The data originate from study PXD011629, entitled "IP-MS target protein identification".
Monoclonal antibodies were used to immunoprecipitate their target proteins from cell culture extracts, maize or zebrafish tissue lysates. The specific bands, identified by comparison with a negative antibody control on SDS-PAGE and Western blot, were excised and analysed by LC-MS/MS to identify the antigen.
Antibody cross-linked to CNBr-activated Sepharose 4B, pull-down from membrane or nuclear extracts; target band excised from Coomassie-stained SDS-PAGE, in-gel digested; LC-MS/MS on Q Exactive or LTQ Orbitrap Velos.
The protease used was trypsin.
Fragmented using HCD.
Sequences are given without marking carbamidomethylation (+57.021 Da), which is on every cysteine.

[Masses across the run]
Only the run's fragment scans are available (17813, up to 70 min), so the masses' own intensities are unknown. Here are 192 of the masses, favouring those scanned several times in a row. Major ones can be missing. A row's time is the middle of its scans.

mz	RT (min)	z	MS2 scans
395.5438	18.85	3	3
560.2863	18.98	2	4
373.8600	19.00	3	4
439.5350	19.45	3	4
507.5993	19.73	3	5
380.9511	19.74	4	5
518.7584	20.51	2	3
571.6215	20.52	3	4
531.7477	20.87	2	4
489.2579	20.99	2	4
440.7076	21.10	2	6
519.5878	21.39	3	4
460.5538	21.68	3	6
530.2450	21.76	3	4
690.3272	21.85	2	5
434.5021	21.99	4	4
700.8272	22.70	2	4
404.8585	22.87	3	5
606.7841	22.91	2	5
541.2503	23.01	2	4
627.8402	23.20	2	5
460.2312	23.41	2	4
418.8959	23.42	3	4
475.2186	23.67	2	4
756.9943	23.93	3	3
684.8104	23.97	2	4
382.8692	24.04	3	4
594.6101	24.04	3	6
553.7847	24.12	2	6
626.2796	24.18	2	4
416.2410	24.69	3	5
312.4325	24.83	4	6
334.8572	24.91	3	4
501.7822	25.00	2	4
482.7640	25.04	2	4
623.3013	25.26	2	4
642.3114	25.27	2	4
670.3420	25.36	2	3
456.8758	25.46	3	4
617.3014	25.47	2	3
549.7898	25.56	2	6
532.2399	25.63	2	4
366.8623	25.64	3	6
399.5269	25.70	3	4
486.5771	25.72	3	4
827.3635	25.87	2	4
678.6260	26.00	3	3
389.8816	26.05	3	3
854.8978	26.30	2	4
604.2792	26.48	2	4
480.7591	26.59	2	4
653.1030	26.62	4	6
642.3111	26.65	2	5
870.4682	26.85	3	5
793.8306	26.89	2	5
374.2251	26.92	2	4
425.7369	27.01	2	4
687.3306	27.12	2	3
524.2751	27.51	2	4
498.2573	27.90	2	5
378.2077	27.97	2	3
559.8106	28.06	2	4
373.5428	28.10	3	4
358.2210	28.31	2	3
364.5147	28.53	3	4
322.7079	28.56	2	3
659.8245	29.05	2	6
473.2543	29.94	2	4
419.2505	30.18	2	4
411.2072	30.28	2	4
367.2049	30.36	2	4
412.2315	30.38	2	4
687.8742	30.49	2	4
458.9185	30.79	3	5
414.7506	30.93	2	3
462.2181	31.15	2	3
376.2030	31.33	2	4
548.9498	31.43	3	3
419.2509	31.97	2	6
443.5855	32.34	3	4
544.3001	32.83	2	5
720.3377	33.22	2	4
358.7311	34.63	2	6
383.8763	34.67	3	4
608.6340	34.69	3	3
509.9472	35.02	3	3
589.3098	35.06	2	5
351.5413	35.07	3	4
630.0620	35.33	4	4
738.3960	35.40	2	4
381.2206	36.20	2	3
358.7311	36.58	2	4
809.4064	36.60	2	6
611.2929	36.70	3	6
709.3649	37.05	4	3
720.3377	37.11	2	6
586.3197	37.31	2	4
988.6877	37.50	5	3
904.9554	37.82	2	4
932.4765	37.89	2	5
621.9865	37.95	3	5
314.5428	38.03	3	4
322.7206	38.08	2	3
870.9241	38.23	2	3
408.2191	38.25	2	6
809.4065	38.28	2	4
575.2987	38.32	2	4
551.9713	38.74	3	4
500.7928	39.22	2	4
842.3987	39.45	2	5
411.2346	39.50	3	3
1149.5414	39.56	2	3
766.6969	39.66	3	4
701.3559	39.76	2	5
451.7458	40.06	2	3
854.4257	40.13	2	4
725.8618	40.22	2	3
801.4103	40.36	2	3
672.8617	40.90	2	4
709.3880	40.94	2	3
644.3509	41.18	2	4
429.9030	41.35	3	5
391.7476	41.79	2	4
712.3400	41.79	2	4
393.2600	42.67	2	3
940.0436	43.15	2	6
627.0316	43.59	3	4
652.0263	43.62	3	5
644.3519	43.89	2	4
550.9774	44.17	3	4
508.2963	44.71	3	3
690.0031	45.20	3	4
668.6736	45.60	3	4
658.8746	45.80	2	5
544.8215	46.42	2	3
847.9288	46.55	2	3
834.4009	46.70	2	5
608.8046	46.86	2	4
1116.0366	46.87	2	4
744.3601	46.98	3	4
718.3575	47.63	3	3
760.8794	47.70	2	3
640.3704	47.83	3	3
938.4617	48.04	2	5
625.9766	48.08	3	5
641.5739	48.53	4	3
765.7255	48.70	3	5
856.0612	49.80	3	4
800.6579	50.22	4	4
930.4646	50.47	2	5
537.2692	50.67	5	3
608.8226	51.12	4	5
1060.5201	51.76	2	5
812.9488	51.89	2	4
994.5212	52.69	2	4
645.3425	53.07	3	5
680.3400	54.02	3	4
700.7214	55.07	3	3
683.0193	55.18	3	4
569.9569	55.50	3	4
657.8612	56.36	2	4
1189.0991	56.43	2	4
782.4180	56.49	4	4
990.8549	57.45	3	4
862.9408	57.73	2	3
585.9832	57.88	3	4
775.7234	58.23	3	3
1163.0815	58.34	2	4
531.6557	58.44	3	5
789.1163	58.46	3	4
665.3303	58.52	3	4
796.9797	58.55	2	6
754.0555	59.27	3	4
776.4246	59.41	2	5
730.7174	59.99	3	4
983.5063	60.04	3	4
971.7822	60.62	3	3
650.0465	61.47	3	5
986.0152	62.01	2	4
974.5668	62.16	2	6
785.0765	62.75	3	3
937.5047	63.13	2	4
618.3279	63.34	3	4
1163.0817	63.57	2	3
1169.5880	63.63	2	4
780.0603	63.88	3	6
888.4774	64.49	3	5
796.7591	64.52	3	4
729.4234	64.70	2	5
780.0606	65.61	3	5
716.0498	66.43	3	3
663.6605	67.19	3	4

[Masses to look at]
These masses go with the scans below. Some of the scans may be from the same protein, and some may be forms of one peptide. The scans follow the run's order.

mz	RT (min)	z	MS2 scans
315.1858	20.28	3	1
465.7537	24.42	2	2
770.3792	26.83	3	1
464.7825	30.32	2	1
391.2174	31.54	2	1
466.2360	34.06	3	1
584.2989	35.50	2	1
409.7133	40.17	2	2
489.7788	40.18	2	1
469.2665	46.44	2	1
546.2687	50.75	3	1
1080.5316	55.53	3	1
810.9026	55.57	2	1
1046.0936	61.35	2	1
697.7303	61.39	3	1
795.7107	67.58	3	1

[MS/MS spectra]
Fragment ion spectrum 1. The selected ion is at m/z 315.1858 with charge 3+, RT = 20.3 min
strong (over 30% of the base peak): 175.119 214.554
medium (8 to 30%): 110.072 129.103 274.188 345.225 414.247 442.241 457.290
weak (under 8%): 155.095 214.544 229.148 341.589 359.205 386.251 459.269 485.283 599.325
Peptide candidates:
* LRGSANAVR (confidence 99%)
Peak annotations:
m/z 175.119: y1
m/z 274.188: y2
m/z 345.225: y3
m/z 459.269: y4
m/z 414.247: b4
m/z 485.283: b5
m/z 599.325: b6
m/z 442.241: y4-NH3
m/z 386.251: a4
m/z 457.290: a5

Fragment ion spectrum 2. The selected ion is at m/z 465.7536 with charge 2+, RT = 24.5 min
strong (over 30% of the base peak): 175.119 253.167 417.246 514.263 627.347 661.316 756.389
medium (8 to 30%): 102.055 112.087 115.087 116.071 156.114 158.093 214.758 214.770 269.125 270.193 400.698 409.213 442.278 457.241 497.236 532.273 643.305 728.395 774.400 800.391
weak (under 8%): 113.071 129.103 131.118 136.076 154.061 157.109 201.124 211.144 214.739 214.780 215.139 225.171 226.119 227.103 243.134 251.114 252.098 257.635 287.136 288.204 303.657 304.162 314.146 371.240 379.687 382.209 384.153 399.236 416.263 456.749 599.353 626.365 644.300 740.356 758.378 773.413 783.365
Peptide candidates:
* LREDLER (confidence 90%)
Peak annotations:
m/z 175.119: y1
m/z 304.162: y2
m/z 417.246: y3
m/z 532.273: y4
m/z 661.316: y5
m/z 409.213: y6++
m/z 270.193: b2
m/z 399.236: b3
m/z 514.263: b4
m/z 257.635: b4++
m/z 627.347: b5
m/z 756.389: b6
m/z 157.109: y1-H2O
m/z 158.093: y1-NH3
m/z 287.136: y2-NH3
m/z 643.305: y5-H2O
m/z 800.391: y6-NH3
m/z 400.698: y6-NH3++
m/z 253.167: b2-NH3
m/z 382.209: b3-NH3
m/z 497.236: b4-NH3
m/z 371.240: a3
m/z 599.353: a5
m/z 728.395: a6
m/z 456.749: precursor-H2O++
m/z 457.241: precursor-NH3++
m/z 215.139: int(LE-CO)
m/z 243.134: int(LE)
m/z 102.055: imm E
m/z 112.087: imm R-NH3

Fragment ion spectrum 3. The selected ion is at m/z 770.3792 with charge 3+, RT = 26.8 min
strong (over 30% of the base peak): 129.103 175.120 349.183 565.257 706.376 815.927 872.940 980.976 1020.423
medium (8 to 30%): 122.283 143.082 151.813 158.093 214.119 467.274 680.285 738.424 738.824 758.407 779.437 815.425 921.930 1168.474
Peptide candidates:
* AAAPRPPVSAASGRPQDDTDSSR (confidence 90%)
Peak annotations:
m/z 175.120: y1
m/z 349.183: y3
m/z 565.257: y5
m/z 680.285: y6
m/z 1020.423: y9
m/z 921.930: y18++
m/z 143.082: b2
m/z 214.119: b3
m/z 467.274: b5
m/z 815.425: b17++
m/z 872.940: b18++
m/z 980.976: b20++
m/z 158.093: y1-NH3

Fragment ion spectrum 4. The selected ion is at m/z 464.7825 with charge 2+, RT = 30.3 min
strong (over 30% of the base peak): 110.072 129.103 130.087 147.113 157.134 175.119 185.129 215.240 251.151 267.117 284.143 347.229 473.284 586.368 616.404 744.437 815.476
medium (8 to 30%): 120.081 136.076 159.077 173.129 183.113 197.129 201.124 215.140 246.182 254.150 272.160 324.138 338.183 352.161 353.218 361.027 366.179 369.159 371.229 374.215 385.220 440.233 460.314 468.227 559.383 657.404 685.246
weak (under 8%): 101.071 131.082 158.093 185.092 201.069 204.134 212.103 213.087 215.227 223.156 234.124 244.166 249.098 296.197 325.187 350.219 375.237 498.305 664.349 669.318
Peptide candidates:
* IASAIVQAR (confidence 99%)
Peak annotations:
m/z 175.119: y1
m/z 374.215: y3
m/z 473.284: y4
m/z 586.368: y5
m/z 657.404: y6
m/z 744.437: y7
m/z 815.476: y8
m/z 185.129: b2
m/z 272.160: b3
m/z 158.093: y1-NH3
m/z 254.150: b3-H2O
m/z 325.187: b4-H2O
m/z 157.134: a2
m/z 244.166: a3
m/z 371.229: int(SAIV)
m/z 101.071: imm Q

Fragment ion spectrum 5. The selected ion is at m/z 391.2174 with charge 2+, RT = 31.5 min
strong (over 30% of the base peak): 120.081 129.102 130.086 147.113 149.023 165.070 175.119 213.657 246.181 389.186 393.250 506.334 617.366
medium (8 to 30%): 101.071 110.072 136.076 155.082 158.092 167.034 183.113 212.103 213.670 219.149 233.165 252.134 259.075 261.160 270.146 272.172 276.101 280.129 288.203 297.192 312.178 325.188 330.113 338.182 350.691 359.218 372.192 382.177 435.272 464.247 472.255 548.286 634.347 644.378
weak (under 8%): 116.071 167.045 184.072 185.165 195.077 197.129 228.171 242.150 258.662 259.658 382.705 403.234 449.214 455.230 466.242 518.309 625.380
Peptide candidates:
* VSAMFVK (confidence 55%)
* other (confidence 45%)
Peak annotations:
m/z 147.113: y1
m/z 246.181: y2
m/z 393.250: y3
m/z 389.186: b4
m/z 129.102: y1-H2O
m/z 130.086: y1-NH3
m/z 228.171: y2-H2O
m/z 382.705: precursor-NH3++
m/z 120.081: imm F

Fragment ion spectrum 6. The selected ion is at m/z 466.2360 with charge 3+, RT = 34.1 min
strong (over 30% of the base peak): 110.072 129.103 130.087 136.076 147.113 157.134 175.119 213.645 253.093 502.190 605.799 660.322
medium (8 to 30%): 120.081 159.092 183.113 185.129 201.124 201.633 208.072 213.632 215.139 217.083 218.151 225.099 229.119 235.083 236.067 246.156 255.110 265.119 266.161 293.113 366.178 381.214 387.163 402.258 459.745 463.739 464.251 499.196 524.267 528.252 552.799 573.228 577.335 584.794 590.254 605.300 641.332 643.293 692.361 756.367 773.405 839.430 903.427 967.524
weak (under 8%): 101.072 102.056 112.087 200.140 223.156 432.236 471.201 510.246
Peptide candidates:
* LDHKFDLM(+15.99)YAK (confidence 80%)
* IDHKFDLM(+15.99)YAK (confidence 20%)
Leucine and isoleucine cannot be told apart here.
Peak annotations (top candidate):
m/z 147.113: y1
m/z 218.151: y2
m/z 381.214: y3
m/z 528.252: y4
m/z 903.427: y7
m/z 584.794: y9++
m/z 229.119: b2
m/z 366.178: b3
m/z 756.367: b6
m/z 129.103: y1-H2O
m/z 130.087: y1-NH3
m/z 200.140: y2-H2O
m/z 464.251: y4-CH4SO
m/z 577.335: y5-CH4SO
m/z 692.361: y6-CH4SO
m/z 839.430: y7-CH4SO
m/z 967.524: y8-CH4SO
m/z 552.799: y9-CH4SO++
m/z 201.124: a2
m/z 110.072: imm H
m/z 120.081: imm F
m/z 136.076: imm Y

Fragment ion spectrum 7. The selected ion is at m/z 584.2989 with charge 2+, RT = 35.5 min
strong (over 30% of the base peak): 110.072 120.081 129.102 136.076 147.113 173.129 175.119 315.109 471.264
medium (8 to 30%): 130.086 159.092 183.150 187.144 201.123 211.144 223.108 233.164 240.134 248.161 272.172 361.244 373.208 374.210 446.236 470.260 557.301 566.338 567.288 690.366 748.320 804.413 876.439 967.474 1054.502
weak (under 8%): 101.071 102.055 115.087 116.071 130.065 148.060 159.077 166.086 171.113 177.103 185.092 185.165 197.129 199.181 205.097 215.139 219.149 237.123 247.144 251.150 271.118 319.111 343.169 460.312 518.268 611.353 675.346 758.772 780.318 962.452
Peptide candidates:
* LSYNDDVLTK (confidence 99%)
Peak annotations:
m/z 147.113: y1
m/z 248.161: y2
m/z 361.244: y3
m/z 460.312: y4
m/z 690.366: y6
m/z 804.413: y7
m/z 967.474: y8
m/z 1054.502: y9
m/z 201.123: b2
m/z 129.102: y1-H2O
m/z 130.086: y1-NH3
m/z 173.129: a2
m/z 136.076: imm Y

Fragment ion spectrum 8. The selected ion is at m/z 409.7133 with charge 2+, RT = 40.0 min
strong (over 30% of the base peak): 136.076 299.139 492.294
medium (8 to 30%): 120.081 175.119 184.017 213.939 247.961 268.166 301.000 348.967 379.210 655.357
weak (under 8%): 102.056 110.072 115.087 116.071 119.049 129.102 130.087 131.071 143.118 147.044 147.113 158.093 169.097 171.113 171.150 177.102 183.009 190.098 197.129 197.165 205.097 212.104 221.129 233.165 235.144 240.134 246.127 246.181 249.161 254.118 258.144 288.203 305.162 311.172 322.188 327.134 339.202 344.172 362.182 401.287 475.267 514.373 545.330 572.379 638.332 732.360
Peptide candidates: not identified

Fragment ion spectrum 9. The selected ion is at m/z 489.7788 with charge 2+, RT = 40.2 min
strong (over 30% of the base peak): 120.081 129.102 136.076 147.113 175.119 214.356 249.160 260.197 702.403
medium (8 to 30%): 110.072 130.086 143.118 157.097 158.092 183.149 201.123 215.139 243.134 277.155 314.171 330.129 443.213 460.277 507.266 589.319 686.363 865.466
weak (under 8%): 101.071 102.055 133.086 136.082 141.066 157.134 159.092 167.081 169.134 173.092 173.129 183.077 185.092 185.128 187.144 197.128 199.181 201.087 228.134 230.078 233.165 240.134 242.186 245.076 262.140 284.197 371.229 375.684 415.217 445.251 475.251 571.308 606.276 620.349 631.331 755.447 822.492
Peptide candidates:
* LYIEAEIK (confidence 99%)
Peak annotations:
m/z 147.113: y1
m/z 260.197: y2
m/z 460.277: y4
m/z 589.319: y5
m/z 702.403: y6
m/z 865.466: y7
m/z 277.155: b2
m/z 129.102: y1-H2O
m/z 130.086: y1-NH3
m/z 242.186: y2-H2O
m/z 371.229: y3-H2O
m/z 571.308: y5-H2O
m/z 249.160: a2
m/z 173.092: int(EA-CO)
m/z 183.077: int(EA-H2O)
m/z 201.087: int(EA)
m/z 215.139: int(IE-CO)
m/z 243.134: int(IE)
m/z 314.171: int(IEA)
m/z 330.129: int(EAE)
m/z 443.213: int(IEAE)
m/z 102.055: imm E
m/z 136.076: imm Y

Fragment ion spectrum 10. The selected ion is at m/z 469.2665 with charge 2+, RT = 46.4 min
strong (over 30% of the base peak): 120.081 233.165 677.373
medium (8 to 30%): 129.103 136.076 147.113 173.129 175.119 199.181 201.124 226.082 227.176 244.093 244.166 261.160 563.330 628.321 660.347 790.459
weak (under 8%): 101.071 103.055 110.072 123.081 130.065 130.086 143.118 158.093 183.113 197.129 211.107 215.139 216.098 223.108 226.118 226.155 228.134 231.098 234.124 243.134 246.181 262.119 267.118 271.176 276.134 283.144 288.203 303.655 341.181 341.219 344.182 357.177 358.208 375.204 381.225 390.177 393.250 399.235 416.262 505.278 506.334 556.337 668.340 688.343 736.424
Peptide candidates:
* FINFQLR (confidence 99%)
Peak annotations:
m/z 175.119: y1
m/z 288.203: y2
m/z 416.262: y3
m/z 563.330: y4
m/z 677.373: y5
m/z 790.459: y6
m/z 261.160: b2
m/z 375.204: b3
m/z 158.093: y1-NH3
m/z 271.176: y2-NH3
m/z 399.235: y3-NH3
m/z 660.347: y5-NH3
m/z 233.165: a2
m/z 228.134: int(IN)
m/z 234.124: int(NF-CO)
m/z 262.119: int(NF)
m/z 276.134: int(FQ)
m/z 390.177: int(NFQ)
m/z 101.071: imm Q
m/z 120.081: imm F
Likely also present: RLWGDIYFNPK (3+, m/z 470.25): y1 147.113, y2 244.166, y3 358.208, y4 505.278, b5 628.321, y5 668.340

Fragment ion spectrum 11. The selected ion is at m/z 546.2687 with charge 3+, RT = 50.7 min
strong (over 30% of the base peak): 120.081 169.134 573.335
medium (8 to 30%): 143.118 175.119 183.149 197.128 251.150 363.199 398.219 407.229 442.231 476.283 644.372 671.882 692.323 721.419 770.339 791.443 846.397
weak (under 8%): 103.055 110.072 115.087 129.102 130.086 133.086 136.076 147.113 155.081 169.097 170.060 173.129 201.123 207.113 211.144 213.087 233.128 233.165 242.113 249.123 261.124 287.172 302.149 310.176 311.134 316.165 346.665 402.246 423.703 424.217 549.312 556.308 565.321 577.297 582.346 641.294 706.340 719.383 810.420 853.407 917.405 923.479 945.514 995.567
Peptide candidates:
* ISATSIFFESM(+15.99)PYK (confidence 99%)
Peak annotations:
m/z 147.113: y1
m/z 310.176: y2
m/z 407.229: y3
m/z 641.294: y5
m/z 770.339: y6
m/z 917.405: y7
m/z 201.123: b2
m/z 129.102: y1-H2O
m/z 130.086: y1-NH3
m/z 577.297: y5-CH4SO
m/z 706.340: y6-CH4SO
m/z 853.407: y7-CH4SO
m/z 442.231: b5-H2O
m/z 173.129: a2
m/z 120.081: imm F
m/z 136.076: imm Y

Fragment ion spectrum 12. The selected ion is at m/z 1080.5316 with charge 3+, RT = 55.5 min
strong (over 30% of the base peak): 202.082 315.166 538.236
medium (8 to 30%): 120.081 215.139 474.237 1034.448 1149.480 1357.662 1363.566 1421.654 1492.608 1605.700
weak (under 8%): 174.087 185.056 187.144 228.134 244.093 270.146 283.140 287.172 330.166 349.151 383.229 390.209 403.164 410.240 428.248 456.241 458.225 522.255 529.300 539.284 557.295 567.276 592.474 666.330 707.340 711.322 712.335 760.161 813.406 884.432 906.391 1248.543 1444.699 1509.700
Peptide candidates:
* SNLLTQDNGILTFSNLSPGQYYFKPM(+15.99)M(+15.99)K (confidence 90%)
Peak annotations:
m/z 538.236: y4
m/z 666.330: y5
m/z 813.406: y6
m/z 1421.654: y11
m/z 711.322: y11++
m/z 202.082: b2
m/z 315.166: b3
m/z 428.248: b4
m/z 529.300: b5
m/z 474.237: y4-CH4SO
m/z 1357.662: y11-CH4SO
m/z 1444.699: y12-CH4SO
m/z 185.056: b2-NH3
m/z 410.240: b4-H2O
m/z 174.087: a2
m/z 287.172: a3
m/z 187.144: int(LT-CO)
m/z 215.139: int(LT)
m/z 228.134: int(NL)
m/z 244.093: int(QD)
m/z 283.140: int(PGQ)
m/z 349.151: int(FSN)
m/z 458.225: int(LTQD)
m/z 120.081: imm F

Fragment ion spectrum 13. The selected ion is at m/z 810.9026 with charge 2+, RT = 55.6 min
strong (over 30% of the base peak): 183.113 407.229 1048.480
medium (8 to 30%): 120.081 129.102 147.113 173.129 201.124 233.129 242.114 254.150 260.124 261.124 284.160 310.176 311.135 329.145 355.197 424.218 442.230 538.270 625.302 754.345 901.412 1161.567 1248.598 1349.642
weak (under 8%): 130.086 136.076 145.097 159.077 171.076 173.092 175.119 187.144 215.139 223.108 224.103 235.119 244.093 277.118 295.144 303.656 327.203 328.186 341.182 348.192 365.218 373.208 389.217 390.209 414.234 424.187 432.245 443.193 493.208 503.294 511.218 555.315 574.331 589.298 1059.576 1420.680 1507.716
Relative to scan 11, this peptide measures about 15.99 Da lighter. Shared peaks include that scan's b2, y1, y2 and y3. Moved by the same mass: scan 11's y5 to 625.302, y6 to 754.345, y7 to 901.412.
Peptide candidates:
* ISATSIFFESMPYK (confidence 99%)
Peak annotations:
m/z 147.113: y1
m/z 310.176: y2
m/z 407.229: y3
m/z 538.270: y4
m/z 625.302: y5
m/z 754.345: y6
m/z 901.412: y7
m/z 1048.480: y8
m/z 1161.567: y9
m/z 1248.598: y10
m/z 1349.642: y11
m/z 1420.680: y12
m/z 1507.716: y13
m/z 201.124: b2
m/z 373.208: b4
m/z 129.102: y1-H2O
m/z 130.086: y1-NH3
m/z 389.217: y3-H2O
m/z 183.113: b2-H2O
m/z 254.150: b3-H2O
m/z 355.197: b4-H2O
m/z 442.230: b5-H2O
m/z 555.315: b6-H2O
m/z 173.129: a2
m/z 145.097: int(AT-CO)
m/z 159.077: int(SA)
m/z 173.092: int(AT)
m/z 233.129: int(PY-CO)
m/z 242.114: int(SAT-H2O)
m/z 260.124: int(SAT)
m/z 261.124: int(PY)
m/z 277.118: int(FE)
m/z 295.144: int(FF)
m/z 348.192: int(SIF)
m/z 424.187: int(FFE)
m/z 511.218: int(FFES)
m/z 120.081: imm F
m/z 136.076: imm Y

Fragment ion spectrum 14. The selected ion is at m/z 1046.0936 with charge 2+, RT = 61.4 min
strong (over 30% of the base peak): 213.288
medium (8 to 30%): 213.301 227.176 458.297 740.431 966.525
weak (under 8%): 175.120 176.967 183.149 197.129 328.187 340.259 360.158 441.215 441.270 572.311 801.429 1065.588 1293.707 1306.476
Peptide candidates:
* ILIMDVIEVVPEPGQPLTK (confidence 90%)
Peak annotations:
m/z 458.297: y4
m/z 740.431: y7
m/z 966.525: y9
m/z 1065.588: y10
m/z 1293.707: y12
m/z 227.176: b2
m/z 340.259: b3
m/z 441.270: y4-NH3
m/z 328.187: int(DVI)
m/z 360.158: int(IMD)

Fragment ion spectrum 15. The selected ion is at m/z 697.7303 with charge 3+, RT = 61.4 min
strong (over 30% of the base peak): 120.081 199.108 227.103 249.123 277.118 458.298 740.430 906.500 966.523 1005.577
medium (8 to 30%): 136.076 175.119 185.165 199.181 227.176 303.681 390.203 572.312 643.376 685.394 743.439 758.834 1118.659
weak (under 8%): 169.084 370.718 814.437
The same neutral mass as scan 14, in a different charge state and at about the same time. The peaks in common include that scan's b2, y4, y7 and y9.
Peptide candidates:
* ILIMDVIEVVPEPGQPLTK (confidence 90%)
Peak annotations:
m/z 458.298: y4
m/z 643.376: y6
m/z 740.430: y7
m/z 370.718: y7++
m/z 966.523: y9
m/z 227.176: b2
m/z 685.394: b6
m/z 199.181: a2

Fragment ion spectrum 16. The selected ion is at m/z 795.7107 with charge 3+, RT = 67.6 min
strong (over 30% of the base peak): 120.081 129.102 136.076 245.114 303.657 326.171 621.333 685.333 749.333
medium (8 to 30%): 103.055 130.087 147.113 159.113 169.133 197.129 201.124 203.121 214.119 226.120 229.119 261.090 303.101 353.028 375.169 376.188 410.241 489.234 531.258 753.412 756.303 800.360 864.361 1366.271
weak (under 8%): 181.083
Peptide candidates:
* VNPVEYSIVMEFLDPGGPM(+15.99)M(+15.99)K (confidence 90%)
Peak annotations:
m/z 147.113: y1
m/z 749.333: y7
m/z 375.169: y7++
m/z 864.361: y8
m/z 214.119: b2
m/z 410.241: b4
m/z 129.102: y1-H2O
m/z 130.087: y1-NH3
m/z 531.258: y5-CH4SO
m/z 685.333: y7-CH4SO
m/z 800.360: y8-CH4SO
m/z 326.171: int(PVE)
m/z 376.188: int(FLD)
m/z 489.234: int(PVEY)
m/z 120.081: imm F
m/z 136.076: imm Y

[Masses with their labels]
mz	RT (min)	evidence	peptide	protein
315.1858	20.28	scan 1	LRGSANAVR	TIMM17B
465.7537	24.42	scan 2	LREDLER	RPS18 (or a close relative)
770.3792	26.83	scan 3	AAAPRPPVSAASGRPQDDTDSSR	WIPF2
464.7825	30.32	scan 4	IASAIVQAR	METTL15
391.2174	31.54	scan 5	VSAMFVK (uncertain)	-
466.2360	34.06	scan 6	LDHKFDLM(+15.99)YAK (I or L uncertain)	TUBA1A (or a close relative)
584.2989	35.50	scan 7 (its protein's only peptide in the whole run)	LSYNDDVLTK	ZNRF1 (rests on one peptide)
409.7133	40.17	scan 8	no label	-
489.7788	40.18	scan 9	LYIEAEIK	CSTF3
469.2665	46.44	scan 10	FINFQLR	TRAM1
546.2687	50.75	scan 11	ISATSIFFESM(+15.99)PYK	SHMT2 (or a close relative)
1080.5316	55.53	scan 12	SNLLTQDNGILTFSNLSPGQYYFKPM(+15.99)M(+15.99)K	NOMO2 (or a close relative)
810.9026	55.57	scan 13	ISATSIFFESMPYK	SHMT2 (or a close relative)
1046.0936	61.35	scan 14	ILIMDVIEVVPEPGQPLTK	CPSF1
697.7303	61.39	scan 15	ILIMDVIEVVPEPGQPLTK	CPSF1
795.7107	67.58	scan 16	VNPVEYSIVMEFLDPGGPM(+15.99)M(+15.99)K	SMPD4